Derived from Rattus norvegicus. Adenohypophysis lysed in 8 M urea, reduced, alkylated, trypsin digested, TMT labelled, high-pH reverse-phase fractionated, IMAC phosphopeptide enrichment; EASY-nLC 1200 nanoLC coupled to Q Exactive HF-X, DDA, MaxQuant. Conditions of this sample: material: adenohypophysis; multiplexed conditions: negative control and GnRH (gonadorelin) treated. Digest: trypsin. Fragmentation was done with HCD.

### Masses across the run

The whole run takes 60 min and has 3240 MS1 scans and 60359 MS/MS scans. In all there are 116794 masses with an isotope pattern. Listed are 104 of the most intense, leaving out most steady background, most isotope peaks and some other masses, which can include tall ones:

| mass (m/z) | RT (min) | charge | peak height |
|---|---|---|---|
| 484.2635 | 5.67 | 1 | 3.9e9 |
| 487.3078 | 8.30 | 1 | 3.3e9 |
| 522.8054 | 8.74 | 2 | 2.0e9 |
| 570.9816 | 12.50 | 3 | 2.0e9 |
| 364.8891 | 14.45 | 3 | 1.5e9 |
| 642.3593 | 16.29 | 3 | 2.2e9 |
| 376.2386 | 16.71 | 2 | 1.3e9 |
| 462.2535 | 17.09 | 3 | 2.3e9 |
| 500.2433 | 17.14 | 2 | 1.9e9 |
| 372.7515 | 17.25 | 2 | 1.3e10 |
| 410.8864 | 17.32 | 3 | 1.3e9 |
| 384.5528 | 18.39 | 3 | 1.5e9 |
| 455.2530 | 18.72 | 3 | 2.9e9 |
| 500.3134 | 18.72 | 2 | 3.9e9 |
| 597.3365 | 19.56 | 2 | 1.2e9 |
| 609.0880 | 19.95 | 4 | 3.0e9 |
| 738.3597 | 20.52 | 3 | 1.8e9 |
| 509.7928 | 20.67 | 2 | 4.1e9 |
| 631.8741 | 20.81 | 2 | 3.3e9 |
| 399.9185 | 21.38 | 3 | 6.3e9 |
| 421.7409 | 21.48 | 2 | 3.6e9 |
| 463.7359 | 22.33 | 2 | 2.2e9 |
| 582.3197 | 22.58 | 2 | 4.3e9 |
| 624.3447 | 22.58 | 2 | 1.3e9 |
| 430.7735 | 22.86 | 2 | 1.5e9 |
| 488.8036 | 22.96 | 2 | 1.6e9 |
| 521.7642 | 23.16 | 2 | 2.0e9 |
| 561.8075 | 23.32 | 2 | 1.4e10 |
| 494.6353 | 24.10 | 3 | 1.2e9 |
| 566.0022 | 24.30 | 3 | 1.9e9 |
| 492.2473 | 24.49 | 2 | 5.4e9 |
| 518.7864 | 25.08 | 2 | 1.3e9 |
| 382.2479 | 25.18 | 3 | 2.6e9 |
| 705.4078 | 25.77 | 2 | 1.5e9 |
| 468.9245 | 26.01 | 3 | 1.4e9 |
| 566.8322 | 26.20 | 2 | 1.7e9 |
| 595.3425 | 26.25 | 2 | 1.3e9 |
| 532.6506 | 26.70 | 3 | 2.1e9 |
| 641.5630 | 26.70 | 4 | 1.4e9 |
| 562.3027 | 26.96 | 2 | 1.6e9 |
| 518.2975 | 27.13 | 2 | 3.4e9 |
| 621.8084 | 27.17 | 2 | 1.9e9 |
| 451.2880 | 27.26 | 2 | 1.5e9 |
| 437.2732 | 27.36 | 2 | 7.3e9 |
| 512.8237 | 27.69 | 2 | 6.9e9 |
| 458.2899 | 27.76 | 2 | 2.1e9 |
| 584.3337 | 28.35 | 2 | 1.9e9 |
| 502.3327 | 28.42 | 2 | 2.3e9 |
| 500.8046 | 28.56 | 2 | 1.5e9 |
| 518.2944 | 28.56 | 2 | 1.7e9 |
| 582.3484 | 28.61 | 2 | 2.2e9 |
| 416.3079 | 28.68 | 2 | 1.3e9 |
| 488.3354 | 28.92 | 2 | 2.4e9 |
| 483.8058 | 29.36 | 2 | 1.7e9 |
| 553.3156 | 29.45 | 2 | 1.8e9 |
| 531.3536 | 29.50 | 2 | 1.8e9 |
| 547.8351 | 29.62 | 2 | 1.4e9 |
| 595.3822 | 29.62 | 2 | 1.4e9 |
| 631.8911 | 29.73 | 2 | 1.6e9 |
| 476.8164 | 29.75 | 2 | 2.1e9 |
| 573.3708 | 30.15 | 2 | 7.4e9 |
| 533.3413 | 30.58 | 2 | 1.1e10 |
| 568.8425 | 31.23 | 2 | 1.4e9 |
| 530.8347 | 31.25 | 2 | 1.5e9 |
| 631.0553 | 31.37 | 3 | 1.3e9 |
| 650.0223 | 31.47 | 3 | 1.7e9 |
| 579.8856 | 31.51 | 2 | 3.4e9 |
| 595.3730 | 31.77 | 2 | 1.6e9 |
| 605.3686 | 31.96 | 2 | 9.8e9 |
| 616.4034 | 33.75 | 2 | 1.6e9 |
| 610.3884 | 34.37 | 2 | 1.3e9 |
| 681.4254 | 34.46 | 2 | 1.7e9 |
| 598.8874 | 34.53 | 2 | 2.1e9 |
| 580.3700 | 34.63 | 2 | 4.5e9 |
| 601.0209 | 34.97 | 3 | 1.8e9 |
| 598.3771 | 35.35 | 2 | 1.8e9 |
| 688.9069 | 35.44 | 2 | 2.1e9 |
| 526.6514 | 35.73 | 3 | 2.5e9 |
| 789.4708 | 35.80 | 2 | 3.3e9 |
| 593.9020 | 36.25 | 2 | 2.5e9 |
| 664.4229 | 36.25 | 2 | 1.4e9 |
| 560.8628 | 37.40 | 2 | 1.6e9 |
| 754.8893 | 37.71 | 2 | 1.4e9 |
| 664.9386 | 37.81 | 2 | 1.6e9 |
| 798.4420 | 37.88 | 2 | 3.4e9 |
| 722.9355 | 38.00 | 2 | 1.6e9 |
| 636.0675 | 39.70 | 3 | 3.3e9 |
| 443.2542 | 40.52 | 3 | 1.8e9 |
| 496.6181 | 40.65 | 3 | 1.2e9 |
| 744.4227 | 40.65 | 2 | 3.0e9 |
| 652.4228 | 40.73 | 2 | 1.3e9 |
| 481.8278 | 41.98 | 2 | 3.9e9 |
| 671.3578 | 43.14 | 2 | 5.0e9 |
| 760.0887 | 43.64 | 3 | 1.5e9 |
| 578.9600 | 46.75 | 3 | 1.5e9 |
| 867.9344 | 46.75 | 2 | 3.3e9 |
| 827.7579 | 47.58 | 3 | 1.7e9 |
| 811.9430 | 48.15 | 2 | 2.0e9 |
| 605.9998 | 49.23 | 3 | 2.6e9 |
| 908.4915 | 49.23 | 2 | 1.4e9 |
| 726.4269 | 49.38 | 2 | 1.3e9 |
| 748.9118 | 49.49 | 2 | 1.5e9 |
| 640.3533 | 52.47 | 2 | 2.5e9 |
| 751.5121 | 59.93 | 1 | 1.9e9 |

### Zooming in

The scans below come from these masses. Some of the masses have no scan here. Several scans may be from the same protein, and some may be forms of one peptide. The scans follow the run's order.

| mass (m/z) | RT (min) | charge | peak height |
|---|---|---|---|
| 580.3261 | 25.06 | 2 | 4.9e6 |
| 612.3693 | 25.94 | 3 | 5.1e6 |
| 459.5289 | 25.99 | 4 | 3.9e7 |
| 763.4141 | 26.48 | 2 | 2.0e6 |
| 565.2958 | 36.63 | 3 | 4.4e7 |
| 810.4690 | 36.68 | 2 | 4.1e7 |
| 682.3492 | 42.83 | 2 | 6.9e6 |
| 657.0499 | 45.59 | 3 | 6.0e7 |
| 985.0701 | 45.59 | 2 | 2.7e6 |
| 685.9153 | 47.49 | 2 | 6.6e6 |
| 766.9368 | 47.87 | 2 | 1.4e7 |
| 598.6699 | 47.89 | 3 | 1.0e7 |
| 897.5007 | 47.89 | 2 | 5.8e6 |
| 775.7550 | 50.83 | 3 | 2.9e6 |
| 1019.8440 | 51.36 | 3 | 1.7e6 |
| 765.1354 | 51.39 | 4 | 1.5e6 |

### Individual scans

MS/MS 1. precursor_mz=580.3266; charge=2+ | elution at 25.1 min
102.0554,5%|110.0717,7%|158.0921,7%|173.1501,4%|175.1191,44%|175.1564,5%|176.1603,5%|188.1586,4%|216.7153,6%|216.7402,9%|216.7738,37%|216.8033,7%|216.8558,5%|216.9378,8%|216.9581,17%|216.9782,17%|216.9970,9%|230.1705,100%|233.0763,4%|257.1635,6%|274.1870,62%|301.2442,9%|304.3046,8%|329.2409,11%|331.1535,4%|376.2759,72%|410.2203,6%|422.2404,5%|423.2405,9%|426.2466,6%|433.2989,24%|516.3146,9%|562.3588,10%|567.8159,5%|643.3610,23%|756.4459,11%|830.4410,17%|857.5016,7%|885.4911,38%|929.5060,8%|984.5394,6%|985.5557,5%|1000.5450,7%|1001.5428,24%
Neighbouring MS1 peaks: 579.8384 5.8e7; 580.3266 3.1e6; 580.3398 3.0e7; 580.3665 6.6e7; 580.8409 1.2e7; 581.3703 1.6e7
Top hit: no confident match

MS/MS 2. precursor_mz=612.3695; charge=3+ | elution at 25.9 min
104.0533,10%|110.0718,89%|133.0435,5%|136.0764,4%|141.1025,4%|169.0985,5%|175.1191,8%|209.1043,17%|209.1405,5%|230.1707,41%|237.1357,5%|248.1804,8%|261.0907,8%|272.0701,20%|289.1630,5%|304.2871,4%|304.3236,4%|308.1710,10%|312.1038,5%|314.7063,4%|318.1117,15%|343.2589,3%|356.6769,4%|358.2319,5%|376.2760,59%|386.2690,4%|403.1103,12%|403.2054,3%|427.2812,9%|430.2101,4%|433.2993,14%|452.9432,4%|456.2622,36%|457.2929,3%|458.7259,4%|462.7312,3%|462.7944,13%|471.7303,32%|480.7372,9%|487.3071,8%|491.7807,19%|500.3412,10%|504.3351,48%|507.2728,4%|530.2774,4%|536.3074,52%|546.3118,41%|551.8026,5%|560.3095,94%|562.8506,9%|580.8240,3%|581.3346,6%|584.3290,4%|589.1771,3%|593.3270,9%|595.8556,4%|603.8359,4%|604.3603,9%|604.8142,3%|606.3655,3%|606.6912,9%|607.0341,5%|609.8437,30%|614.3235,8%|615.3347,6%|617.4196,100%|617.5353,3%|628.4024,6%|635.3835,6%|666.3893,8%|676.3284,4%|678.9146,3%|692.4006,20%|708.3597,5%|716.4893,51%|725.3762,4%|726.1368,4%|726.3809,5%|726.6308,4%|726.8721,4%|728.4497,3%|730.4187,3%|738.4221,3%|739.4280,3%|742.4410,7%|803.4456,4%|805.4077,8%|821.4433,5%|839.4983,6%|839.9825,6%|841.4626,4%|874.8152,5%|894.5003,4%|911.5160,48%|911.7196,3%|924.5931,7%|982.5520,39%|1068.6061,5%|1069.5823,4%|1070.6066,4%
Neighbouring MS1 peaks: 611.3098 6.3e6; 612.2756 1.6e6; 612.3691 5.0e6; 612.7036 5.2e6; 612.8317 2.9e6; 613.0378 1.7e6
Top hit: (tmt)-RIEPADAHVLQK(tmt)
Confidence: near certain, 99%
Could also be: none
Source protein: N-alpha-acetyltransferase 50 (Naa50, A0A8I5ZQ10)
Annotated peaks: 376.28 y1 +K(tmt); 504.34 y2 +Q; 617.42 y3 +L; 716.49 y4 +V; 427.28 y5++ +H; 924.59 y6 +A; 462.79 y6++; 604.36 y9++ +PAD; 386.27 b1 +(tmt)-R; 628.40 b3 +IE; 314.71 b3++; 911.52 b6 +PAD; 456.26 b6++; 982.55 b7 +A; 491.78 b7++; 560.31 b8++ +H; 609.84 b9++ +V; 666.39 b10++ +L; 730.42 b11++ +Q; 487.31 y2-NH3; 894.50 b6-NH3; 551.80 b8-NH3++; 606.37 p-H2O+++; 606.69 p-NH3+++; 141.10 int(PA-CO); 169.10 int(PA); 209.10 int(AH); 209.14 int(HV-CO); 237.14 int(HV); 308.17 int(AHV); 110.07 imm(H); 230.17 whole tag

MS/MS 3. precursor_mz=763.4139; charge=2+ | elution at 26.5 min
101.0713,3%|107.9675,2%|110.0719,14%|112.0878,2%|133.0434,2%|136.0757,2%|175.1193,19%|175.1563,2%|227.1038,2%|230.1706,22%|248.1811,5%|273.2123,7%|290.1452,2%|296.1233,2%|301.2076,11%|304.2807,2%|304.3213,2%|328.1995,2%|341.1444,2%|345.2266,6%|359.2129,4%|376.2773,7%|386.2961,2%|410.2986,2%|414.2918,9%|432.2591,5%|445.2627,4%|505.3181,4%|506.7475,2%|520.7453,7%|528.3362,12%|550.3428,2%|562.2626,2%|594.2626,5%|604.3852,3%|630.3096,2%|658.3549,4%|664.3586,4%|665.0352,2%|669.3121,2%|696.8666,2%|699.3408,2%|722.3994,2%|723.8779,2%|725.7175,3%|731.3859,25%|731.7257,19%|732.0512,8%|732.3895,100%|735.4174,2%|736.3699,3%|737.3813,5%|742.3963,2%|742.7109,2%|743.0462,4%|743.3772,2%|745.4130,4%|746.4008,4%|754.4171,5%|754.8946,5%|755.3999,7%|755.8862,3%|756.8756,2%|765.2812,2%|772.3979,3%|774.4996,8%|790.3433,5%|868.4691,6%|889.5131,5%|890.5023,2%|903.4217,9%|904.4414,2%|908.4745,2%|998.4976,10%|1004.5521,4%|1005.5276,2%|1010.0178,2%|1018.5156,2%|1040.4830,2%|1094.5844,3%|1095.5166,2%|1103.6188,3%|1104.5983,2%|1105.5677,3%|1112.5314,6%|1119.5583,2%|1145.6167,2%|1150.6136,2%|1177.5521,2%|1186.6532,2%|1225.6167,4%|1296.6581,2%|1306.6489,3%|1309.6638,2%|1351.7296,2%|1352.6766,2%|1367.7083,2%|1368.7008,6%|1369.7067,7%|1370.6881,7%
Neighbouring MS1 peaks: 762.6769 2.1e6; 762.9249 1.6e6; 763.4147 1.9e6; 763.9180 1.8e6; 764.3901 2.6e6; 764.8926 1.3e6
Top hit: (tmt)-AINPENPESVAR
Confidence: near certain, 99%
Could also be: none
Source protein: NEDD4 binding protein 2 (N4bp2, A0A8I6A4H4)
Annotated peaks: 175.12 y1 +R; 345.23 y3 +VA; 432.26 y4 +S; 658.35 y6 +PE; 772.40 y7 +N; 998.50 y9 +PE; 1112.53 y10 +N; 1225.62 y11 +I; 301.21 b1 +(tmt)-A; 414.29 b2 +I; 528.34 b3 +N; 868.47 b6 +PEN; 1094.58 b8 +PE; 1351.73 b11 +SVA; 328.20 y3-NH3; 1095.52 y10-NH3; 273.21 a1; 386.30 a2; 754.89 p-NH3++; 341.14 int(NPE); 112.09 imm(R-NH3); 230.17 whole tag; 755.40 p-NH3++ isotope

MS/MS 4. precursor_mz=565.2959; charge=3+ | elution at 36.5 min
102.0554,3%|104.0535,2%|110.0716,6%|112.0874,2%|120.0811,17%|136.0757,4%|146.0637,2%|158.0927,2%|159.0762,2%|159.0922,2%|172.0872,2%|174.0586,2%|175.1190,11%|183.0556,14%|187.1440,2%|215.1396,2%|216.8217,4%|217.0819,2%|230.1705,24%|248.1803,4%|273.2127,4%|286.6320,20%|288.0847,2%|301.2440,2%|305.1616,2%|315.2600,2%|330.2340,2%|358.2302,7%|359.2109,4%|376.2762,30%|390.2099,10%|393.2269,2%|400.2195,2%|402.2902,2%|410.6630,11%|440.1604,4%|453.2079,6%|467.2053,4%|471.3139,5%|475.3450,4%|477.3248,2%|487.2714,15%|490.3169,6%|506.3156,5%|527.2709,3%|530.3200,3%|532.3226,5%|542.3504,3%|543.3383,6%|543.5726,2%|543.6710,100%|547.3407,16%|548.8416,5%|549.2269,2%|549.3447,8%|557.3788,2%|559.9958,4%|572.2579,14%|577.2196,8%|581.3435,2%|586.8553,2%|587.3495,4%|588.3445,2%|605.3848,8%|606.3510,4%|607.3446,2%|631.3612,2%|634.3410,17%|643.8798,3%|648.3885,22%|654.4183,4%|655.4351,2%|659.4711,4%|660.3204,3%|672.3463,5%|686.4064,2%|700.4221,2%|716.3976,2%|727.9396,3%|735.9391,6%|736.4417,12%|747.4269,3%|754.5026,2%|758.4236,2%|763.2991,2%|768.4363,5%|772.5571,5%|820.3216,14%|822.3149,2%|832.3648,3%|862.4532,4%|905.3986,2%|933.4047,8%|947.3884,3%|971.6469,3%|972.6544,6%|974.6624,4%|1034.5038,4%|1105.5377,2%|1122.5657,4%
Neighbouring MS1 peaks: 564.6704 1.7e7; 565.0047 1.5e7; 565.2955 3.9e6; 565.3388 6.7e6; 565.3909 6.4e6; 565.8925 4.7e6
Top hit: (ac)-MEHHWGLITGNK(tmt)
Confidence: near certain, 99%
Could also be: none
Source protein: von Willebrand factor A domain-containing protein 5A (Vwa5a, Q75WE7)
Annotated peaks: 376.28 y1 +K(tmt); 490.32 y2 +N; 547.34 y3 +G; 648.39 y4 +T; 174.06 b1 +(ac)-M; 440.16 b3 +EH; 577.22 b4 +H; 763.30 b5 +W; 820.32 b6 +G; 410.66 b6++; 933.40 b7 +L; 467.21 b7++; 631.36 y4-NH3; 146.06 a1; 549.23 a4; 102.06 imm(E); 104.05 imm(M); 110.07 imm(H); 159.09 imm(W); 230.17 whole tag

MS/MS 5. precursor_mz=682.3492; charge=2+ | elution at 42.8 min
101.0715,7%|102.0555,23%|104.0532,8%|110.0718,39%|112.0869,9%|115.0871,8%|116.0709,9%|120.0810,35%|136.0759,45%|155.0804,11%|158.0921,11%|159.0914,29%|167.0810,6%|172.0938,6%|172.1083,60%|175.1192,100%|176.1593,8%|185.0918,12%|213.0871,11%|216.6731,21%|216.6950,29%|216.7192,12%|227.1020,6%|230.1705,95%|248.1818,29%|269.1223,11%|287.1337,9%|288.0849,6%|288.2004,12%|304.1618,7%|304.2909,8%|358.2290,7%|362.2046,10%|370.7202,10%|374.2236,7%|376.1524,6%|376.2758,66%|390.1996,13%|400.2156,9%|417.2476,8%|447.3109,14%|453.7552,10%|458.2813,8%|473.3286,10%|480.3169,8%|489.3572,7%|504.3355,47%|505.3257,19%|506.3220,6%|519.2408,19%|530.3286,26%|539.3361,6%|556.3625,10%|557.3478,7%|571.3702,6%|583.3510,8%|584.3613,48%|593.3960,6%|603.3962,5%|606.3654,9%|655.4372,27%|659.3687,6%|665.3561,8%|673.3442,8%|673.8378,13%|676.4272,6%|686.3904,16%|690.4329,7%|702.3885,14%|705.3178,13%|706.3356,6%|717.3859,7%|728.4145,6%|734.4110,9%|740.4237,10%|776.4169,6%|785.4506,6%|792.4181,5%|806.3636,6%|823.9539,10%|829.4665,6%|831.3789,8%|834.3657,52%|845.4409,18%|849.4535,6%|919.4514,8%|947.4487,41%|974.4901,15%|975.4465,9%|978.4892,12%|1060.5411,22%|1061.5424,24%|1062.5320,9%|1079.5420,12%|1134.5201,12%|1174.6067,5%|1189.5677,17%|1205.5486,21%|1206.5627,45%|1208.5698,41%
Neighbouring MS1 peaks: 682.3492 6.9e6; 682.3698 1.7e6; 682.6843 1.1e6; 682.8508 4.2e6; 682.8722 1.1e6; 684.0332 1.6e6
Top hit: (tmt)-C(cam)EWELLER
Confidence: near certain, 99%
Could also be: none
Source protein: von Willebrand factor A domain-containing protein 5A (Vwa5a, Q75WE7)
Annotated peaks: 175.12 y1 +R; 304.16 y2 +E; 417.25 y3 +L; 530.33 y4 +L; 659.37 y5 +E; 845.44 y6 +W; 974.49 y7 +E; 390.20 b1 +(tmt)-C(cam); 519.24 b2 +E; 705.32 b3 +W; 834.37 b4 +E; 947.45 b5 +L; 1060.54 b6 +L; 1189.57 b7 +E; 158.09 y1-NH3; 287.13 y2-NH3; 400.22 y3-NH3; 362.20 a1; 806.36 a4; 919.45 a5; 673.34 p-H2O++; 673.84 p-NH3++; 102.06 imm(E); 112.09 imm(R-NH3); 159.09 imm(W); 230.17 whole tag; 1061.54 b6 isotope

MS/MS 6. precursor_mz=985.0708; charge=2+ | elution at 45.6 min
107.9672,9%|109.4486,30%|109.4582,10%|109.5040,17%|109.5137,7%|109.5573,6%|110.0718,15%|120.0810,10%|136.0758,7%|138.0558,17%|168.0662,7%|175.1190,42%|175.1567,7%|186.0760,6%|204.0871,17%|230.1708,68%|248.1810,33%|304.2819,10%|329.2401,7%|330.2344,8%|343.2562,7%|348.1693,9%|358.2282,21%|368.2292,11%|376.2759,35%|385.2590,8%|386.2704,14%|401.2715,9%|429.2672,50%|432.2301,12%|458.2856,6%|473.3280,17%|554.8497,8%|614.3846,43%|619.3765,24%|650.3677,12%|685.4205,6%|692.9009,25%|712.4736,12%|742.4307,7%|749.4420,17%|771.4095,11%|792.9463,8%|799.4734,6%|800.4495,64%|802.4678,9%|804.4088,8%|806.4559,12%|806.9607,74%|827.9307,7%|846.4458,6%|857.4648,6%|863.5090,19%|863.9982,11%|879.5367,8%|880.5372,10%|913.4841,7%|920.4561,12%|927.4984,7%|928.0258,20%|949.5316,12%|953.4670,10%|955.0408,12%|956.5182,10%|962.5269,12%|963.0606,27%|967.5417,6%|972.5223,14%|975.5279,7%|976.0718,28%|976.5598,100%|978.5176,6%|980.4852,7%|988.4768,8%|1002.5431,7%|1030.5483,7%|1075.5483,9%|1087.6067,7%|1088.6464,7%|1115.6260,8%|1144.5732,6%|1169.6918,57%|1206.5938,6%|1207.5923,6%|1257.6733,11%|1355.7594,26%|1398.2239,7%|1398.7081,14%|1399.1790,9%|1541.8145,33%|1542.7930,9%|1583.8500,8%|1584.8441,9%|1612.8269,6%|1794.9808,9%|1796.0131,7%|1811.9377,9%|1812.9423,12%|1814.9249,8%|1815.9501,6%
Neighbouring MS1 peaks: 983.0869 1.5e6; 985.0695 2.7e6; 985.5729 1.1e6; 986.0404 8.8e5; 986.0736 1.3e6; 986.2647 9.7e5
Top hit: (tmt)-RLDADLGGTEILTPLR
Confidence: near certain, 99%
Could also be: none
Source protein: von Willebrand factor A domain-containing protein 5A (Vwa5a, Q75WE7)
Annotated peaks: 175.12 y1 +R; 385.26 y3 +PL; 712.47 y6 +ILT; 1169.69 y11; 1355.76 y13 +AD; 1583.85 y15 +LD; 386.27 b1 +(tmt)-R; 614.38 b3 +LD; 685.42 b4 +A; 800.45 b5 +D; 1257.67 b10; 742.43 b12++ +IL; 792.95 b13++ +T; 368.23 y3-NH3; 976.07 p-H2O++; 976.56 p-NH3++; 230.17 whole tag; 1584.84 y15 isotope

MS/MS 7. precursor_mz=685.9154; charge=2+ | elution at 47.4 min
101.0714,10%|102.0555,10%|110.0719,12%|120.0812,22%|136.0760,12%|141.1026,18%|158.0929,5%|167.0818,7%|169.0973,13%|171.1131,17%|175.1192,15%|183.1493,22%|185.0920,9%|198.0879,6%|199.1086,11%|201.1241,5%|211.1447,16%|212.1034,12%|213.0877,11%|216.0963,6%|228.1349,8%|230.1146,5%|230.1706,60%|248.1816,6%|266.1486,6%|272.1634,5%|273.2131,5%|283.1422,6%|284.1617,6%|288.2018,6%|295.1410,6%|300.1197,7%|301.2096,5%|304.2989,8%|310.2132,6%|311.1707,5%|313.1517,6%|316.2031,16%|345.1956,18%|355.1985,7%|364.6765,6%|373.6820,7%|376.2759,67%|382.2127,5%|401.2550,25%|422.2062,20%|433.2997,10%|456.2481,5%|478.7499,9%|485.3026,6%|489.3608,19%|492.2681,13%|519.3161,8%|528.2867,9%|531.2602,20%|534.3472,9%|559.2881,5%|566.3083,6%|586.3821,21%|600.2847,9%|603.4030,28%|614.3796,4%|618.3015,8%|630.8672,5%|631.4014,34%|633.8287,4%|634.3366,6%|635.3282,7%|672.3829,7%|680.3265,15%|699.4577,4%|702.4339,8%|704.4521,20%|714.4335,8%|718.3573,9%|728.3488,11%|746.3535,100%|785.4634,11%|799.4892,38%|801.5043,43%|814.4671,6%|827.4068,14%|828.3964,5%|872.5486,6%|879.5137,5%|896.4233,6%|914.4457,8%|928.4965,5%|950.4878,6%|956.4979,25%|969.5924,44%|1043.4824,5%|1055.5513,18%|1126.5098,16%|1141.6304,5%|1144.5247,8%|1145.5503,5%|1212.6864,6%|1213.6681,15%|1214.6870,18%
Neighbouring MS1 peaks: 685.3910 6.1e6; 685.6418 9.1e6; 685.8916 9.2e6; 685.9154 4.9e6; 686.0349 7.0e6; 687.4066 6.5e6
Top hit: (tmt)-AEELLIQLGR
Confidence: very likely, 90%
Could also be: none
Source protein: Myosin heavy chain 14 (Myh14, A0A8I6A9A3)
Annotated peaks: 175.12 y1 +R; 699.46 y6; 301.21 b1 +(tmt)-A; 559.29 b3 +EE; 672.38 b4 +L; 785.46 b5 +L; 158.09 y1-NH3; 456.25 y4-NH3; 273.21 a1; 101.07 imm(Q); 102.06 imm(E); 230.17 whole tag

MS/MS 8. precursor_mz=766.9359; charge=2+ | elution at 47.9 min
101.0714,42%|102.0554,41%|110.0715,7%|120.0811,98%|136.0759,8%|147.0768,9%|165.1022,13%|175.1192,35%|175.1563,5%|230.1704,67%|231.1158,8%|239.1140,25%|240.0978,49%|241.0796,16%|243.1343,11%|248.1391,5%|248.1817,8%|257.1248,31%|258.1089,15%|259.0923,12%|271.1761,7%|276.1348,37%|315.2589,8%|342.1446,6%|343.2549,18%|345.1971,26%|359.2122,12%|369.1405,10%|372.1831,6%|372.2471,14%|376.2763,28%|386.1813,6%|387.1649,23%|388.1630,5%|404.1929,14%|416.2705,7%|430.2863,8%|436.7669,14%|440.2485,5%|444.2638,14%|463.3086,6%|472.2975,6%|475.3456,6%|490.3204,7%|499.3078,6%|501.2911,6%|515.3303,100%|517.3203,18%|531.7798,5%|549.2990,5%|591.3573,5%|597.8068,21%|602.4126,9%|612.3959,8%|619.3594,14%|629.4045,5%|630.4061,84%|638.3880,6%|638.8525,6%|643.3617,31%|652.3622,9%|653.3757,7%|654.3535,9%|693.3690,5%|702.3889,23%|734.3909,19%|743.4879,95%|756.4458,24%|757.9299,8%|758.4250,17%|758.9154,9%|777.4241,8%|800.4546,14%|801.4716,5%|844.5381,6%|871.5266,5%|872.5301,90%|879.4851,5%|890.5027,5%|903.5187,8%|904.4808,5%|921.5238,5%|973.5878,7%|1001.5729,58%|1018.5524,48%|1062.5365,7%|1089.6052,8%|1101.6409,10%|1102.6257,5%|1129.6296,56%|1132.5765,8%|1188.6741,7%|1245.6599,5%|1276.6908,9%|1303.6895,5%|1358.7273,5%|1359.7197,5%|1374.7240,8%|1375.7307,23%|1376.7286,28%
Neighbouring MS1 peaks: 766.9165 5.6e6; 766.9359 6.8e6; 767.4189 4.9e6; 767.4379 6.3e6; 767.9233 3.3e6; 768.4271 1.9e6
Top hit: no reliable match

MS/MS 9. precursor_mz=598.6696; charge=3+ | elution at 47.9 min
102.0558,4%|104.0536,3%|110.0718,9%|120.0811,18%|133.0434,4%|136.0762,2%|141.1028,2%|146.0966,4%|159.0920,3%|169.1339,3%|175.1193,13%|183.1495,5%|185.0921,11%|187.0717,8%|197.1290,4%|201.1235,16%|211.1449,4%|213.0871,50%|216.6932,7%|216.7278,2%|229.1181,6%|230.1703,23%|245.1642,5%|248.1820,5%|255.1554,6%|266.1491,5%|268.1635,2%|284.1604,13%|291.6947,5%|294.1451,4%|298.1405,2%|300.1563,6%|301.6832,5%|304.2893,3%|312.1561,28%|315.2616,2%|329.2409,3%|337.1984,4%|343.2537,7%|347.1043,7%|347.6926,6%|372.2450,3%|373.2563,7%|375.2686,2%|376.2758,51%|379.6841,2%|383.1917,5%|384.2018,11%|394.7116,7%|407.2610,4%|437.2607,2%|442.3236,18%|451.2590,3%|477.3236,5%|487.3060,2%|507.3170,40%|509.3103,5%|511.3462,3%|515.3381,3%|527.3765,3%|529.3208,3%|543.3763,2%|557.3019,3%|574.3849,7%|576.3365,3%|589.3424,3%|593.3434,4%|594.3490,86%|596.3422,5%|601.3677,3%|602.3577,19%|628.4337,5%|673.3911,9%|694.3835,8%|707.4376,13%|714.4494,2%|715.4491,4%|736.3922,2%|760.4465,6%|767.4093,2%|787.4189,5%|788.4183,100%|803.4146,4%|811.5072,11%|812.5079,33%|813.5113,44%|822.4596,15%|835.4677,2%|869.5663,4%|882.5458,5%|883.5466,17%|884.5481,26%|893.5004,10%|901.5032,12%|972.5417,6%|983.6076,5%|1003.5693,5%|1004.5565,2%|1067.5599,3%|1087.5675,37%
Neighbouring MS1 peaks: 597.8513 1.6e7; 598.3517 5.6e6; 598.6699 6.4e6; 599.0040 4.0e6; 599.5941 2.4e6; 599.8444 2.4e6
Top hit: (tmt)-LVC(cam)ADIADISMK(tmt)
Confidence: near certain, 99%
Could also be: none
Source protein: mRNA cap guanine-N(7) methyltransferase (Rnmt, Q5U2U7)
Annotated peaks: 376.28 y1 +K(tmt); 507.32 y2 +M; 594.35 y3 +S; 707.44 y4 +I; 822.46 y5 +D; 893.50 y6 +A; 343.25 b1 +(tmt)-L; 442.32 b2 +V; 602.36 b3 +C(cam); 673.39 b4 +A; 788.42 b5 +D; 901.50 b6 +I; 972.54 b7 +A; 1087.57 b8 +D; 576.34 y3-H2O; 315.26 a1; 187.07 int(AD); 201.12 int(IS); 229.12 int(DI); 300.16 int(ADI); 347.10 int(C(cam)AD); 104.05 imm(M); 133.04 imm(C(cam)); 230.17 whole tag

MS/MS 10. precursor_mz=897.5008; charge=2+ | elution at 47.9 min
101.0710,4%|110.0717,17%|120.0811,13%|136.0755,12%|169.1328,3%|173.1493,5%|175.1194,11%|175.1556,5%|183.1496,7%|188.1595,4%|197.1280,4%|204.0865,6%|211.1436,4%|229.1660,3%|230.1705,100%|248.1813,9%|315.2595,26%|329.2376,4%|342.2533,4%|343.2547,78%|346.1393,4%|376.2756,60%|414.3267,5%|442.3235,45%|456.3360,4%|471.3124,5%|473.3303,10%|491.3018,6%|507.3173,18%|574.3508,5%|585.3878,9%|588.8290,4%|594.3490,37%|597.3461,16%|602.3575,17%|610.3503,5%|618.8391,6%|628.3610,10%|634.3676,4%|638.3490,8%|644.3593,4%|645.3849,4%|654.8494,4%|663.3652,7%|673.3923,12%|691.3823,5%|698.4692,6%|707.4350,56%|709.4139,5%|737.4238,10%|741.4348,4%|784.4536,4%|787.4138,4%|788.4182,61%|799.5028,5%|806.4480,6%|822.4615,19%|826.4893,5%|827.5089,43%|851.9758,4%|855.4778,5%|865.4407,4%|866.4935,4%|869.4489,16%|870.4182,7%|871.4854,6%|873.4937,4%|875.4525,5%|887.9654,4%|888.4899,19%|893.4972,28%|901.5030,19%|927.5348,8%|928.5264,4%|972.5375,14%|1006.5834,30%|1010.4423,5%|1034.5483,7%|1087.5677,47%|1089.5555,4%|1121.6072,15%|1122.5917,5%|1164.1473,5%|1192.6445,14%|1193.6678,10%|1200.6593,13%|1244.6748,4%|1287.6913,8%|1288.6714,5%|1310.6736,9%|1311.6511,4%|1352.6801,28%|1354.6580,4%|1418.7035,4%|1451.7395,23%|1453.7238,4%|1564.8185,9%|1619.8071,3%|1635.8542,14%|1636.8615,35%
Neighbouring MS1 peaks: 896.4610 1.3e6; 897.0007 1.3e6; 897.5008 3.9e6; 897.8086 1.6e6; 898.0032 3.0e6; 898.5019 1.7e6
Same neutral mass as scan 9, in a different charge state and at about the same time. Shared peaks include that scan's b7, b8, y1, y2, y3, y4, y5 and y6.
Top hit: (tmt)-LVC(cam)ADIADISMK(tmt)
Confidence: near certain, 99%
Could also be: none
Source protein: mRNA cap guanine-N(7) methyltransferase (Rnmt, Q5U2U7)
Annotated peaks: 376.28 y1 +K(tmt); 507.32 y2 +M; 594.35 y3 +S; 707.44 y4 +I; 822.46 y5 +D; 893.50 y6 +A; 1006.58 y7 +I; 1121.61 y8 +D; 1192.64 y9 +A; 1352.68 y10 +C(cam); 1451.74 y11 +V; 343.25 b1 +(tmt)-L; 442.32 b2 +V; 602.36 b3 +C(cam); 673.39 b4 +A; 788.42 b5 +D; 901.50 b6 +I; 972.54 b7 +A; 1087.57 b8 +D; 1200.66 b9 +I; 1287.69 b10 +S; 315.26 a1; 414.33 a2; 888.49 p-H2O++; 230.17 whole tag

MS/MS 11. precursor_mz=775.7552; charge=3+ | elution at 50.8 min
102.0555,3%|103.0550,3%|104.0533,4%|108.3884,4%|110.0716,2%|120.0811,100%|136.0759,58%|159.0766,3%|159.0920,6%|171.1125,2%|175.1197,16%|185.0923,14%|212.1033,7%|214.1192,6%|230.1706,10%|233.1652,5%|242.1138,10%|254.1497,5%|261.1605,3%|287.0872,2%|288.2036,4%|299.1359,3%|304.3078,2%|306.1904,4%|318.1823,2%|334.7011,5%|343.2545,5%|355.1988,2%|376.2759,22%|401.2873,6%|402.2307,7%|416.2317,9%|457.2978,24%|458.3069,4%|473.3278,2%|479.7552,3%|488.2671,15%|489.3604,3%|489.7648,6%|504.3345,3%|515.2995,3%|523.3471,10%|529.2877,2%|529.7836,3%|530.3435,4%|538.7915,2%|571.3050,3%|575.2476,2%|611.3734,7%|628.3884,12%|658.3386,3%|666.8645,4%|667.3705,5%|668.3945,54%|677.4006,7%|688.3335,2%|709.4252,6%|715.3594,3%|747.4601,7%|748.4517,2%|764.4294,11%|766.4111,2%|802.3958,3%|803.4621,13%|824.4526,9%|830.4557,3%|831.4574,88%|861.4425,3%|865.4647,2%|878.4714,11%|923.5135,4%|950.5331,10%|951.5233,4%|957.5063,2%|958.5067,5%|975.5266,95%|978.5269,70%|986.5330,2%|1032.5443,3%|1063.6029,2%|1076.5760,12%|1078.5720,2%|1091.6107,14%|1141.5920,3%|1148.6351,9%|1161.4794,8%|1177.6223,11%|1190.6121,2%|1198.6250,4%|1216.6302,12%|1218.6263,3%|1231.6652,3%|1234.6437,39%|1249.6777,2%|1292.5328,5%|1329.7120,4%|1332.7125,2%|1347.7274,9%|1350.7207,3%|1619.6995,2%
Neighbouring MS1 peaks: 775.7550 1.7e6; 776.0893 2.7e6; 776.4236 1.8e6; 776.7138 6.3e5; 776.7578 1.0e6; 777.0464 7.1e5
Top hit: (tmt)-LNPGGYFIGTTPNSFELIR
Confidence: near certain, 99%
Could also be: none
Source protein: mRNA cap guanine-N(7) methyltransferase (Rnmt, Q5U2U7)
Annotated peaks: 175.12 y1 +R; 288.20 y2 +I; 401.29 y3 +L; 677.40 y5 +FE; 764.43 y6 +S; 878.47 y7 +N; 975.53 y8 +P; 488.27 y8++; 1076.58 y9 +T; 538.79 y9++; 1177.62 y10 +T; 1234.64 y11 +G; 1347.73 y12 +I; 343.25 b1 +(tmt)-L; 457.30 b2 +N; 611.37 b4 +PG; 668.39 b5 +G; 831.46 b6 +Y; 978.53 b7 +F; 1091.61 b8 +I; 1148.64 b9 +G; 1249.68 b10 +T; 1350.72 b11 +T; 861.44 y7-NH3; 958.51 y8-NH3; 479.76 y8-NH3++; 529.78 y9-H2O++; 1216.63 y11-H2O; 1329.71 y12-H2O; 1231.67 b10-H2O; 1332.71 b11-H2O; 803.46 a6; 950.53 a7; 159.08 int(GT); 171.11 int(IG); 212.10 int(NP); 233.17 int(FI-CO); 261.16 int(FI); 299.14 int(PNS); 318.18 int(FIG); 575.25 int(PNSFE); 688.33 int(PNSFEL); 102.06 imm(E); 120.08 imm(F); 136.08 imm(Y); 230.17 whole tag

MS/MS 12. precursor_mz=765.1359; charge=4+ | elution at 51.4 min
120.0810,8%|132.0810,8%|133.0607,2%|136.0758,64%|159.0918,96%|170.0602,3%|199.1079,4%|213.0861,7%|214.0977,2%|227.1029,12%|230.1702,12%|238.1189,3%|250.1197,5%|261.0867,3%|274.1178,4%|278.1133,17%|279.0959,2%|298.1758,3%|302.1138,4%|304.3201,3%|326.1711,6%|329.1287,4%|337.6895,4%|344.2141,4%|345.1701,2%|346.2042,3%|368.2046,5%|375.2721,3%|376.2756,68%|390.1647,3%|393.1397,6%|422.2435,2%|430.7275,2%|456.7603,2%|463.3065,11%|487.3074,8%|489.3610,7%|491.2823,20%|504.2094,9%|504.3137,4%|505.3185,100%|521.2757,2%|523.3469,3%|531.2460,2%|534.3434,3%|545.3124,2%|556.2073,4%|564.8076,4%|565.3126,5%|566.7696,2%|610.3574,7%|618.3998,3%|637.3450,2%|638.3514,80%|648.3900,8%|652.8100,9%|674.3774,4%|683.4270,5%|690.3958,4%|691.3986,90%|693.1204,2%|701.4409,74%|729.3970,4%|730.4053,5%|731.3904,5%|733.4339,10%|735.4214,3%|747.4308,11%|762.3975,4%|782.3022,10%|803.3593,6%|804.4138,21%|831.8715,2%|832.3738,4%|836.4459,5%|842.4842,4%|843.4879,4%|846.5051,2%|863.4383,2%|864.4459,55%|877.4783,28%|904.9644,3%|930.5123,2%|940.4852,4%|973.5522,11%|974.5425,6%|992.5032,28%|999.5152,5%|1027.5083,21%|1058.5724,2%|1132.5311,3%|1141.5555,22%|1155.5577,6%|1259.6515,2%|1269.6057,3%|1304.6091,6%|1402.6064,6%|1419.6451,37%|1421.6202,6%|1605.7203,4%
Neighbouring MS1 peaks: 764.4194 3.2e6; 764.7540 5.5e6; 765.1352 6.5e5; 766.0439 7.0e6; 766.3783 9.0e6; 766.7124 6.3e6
Top hit: (tmt)-DSLMGAPC(cam)AMVSFYPDIPEVNASK(tmt)
Confidence: very likely, 90%
Could also be: none
Source protein: von Willebrand factor A domain-containing protein 5A (Vwa5a, Q75WE7)
Annotated peaks: 376.28 y1 +K(tmt); 463.31 y2 +S; 534.34 y3 +A; 648.39 y4 +N; 973.55 y7 +PEV; 731.39 y11++; 545.31 b3 +(tmt)-DSL; 804.41 b6 +MGA; 1132.53 b9 +PC(cam)A; 120.08 imm(F); 136.08 imm(Y); 230.17 whole tag
Further peaks fit a co-eluting peptide: (tmt)-NFFPEYNYDWWEK(tmt), charge 3, m/z 766.04; its peaks: 491.28 b2; 505.32 y2; 638.35 b3; 691.40 y3; 864.45 b5; 877.48 y4; 992.50 y5; 1027.51 b6; 1141.56 b7; 1155.56 y6; 1269.61 y7; 1304.61 b8; 1419.65 b9; 1605.72 b10

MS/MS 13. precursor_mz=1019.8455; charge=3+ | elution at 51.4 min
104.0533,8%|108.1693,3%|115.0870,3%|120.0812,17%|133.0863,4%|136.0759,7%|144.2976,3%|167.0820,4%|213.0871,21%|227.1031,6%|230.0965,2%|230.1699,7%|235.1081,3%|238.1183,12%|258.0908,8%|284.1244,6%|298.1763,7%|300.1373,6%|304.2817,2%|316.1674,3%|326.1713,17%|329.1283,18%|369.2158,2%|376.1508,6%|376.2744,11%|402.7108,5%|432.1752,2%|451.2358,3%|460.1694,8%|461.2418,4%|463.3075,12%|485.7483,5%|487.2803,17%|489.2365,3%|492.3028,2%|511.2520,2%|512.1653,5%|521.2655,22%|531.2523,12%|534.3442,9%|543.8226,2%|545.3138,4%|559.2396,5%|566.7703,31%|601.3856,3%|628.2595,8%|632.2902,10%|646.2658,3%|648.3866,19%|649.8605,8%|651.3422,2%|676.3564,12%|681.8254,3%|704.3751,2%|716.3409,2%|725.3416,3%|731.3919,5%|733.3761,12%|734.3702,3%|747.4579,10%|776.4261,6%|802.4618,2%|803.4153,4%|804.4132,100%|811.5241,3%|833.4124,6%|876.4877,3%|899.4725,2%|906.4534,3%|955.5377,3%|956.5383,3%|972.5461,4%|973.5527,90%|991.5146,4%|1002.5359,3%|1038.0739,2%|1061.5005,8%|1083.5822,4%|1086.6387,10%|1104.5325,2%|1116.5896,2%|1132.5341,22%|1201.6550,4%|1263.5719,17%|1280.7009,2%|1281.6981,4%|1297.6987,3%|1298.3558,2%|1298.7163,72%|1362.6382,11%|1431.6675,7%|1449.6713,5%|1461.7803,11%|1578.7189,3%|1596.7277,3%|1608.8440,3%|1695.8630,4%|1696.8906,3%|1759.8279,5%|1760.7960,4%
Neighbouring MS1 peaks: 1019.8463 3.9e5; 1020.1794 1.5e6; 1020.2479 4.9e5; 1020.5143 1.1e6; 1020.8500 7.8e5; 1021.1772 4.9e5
The same neutral mass as scan 12, at another charge and at about the same time. The peaks in common include that scan's b6, b9, y1, y2, y3, y4, y7 and y11++.
Top hit: (tmt)-DSLMGAPC(cam)AMVSFYPDIPEVNASK(tmt)
Confidence: near certain, 99%
Could also be: none
Source protein: von Willebrand factor A domain-containing protein 5A (Vwa5a, Q75WE7)
Annotated peaks: 376.27 y1 +K(tmt); 463.31 y2 +S; 534.34 y3 +A; 648.39 y4 +N; 747.46 y5 +V; 876.49 y6 +E; 973.55 y7 +P; 487.28 y7++; 1086.64 y8 +I; 543.82 y8++; 1201.66 y9 +D; 1298.72 y10 +P; 649.86 y10++; 1461.78 y11 +Y; 731.39 y11++; 1608.84 y12 +F; 1695.86 y13 +S; 545.31 b3 +(tmt)-DSL; 676.36 b4 +M; 733.38 b5 +G; 804.41 b6 +A; 1061.50 b8 +PC(cam); 1132.53 b9 +A; 1263.57 b10 +M; 1362.64 b11 +V; 1449.67 b12 +S; 1596.73 b13 +F; 955.54 y7-H2O; 1280.70 y10-H2O; 1281.70 y10-NH3; 1431.67 b12-H2O; 1578.72 b13-H2O; 1104.53 a9; 213.09 int(PD); 227.10 int(PE); 230.10 int(PC(cam)-CO); 235.11 int(SF); 258.09 int(PC(cam)); 326.17 int(PDI); 329.13 int(APC(cam)); 376.15 int(YPD); 460.17 int(PC(cam)AM); 489.24 int(YPDI); 511.25 int(PEVNA); 559.24 int(PC(cam)AMV); 646.27 int(PC(cam)AMVS); 104.05 imm(M); 120.08 imm(F); 136.08 imm(Y); 230.17 whole tag; 956.54 y7-H2O isotope

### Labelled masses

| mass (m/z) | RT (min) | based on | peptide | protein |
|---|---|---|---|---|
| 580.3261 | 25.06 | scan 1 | unassigned | - |
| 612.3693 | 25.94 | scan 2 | (tmt)-RIEPADAHVLQK(tmt) | Naa50 |
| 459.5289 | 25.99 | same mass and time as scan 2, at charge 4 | (tmt)-RIEPADAHVLQK(tmt) | Naa50 |
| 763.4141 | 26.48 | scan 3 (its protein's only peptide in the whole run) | (tmt)-AINPENPESVAR | N4bp2 (rests on one peptide) |
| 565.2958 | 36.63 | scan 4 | (ac)-MEHHWGLITGNK(tmt) | Vwa5a |
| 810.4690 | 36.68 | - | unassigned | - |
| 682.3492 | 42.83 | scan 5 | (tmt)-C(cam)EWELLER | Vwa5a |
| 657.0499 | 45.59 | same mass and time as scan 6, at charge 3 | (tmt)-RLDADLGGTEILTPLR | Vwa5a |
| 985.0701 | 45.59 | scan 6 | (tmt)-RLDADLGGTEILTPLR | Vwa5a |
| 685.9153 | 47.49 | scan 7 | (tmt)-AEELLIQLGR | Myh14 |
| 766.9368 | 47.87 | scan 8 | unassigned | - |
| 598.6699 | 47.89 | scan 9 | (tmt)-LVC(cam)ADIADISMK(tmt) | Rnmt |
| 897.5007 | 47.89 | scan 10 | (tmt)-LVC(cam)ADIADISMK(tmt) | Rnmt |
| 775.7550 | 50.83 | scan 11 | (tmt)-LNPGGYFIGTTPNSFELIR | Rnmt |
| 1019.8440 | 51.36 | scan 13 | (tmt)-DSLMGAPC(cam)AMVSFYPDIPEVNASK(tmt) | Vwa5a |
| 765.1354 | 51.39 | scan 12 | (tmt)-DSLMGAPC(cam)AMVSFYPDIPEVNASK(tmt) | Vwa5a |

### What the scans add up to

- Scans 4, 5, 6, 12 and 13: 4 peptides of von Willebrand factor A domain-containing protein 5A (Vwa5a, Q75WE7). These scans cover residues 1-12, 254-277, 359-374 and 753-760 of its 822 residues.
- Scans 9, 10 and 11: 2 peptides of mRNA cap guanine-N(7) methyltransferase (Rnmt, Q5U2U7). These scans cover residues 208-219 and 293-311 of its 461 residues.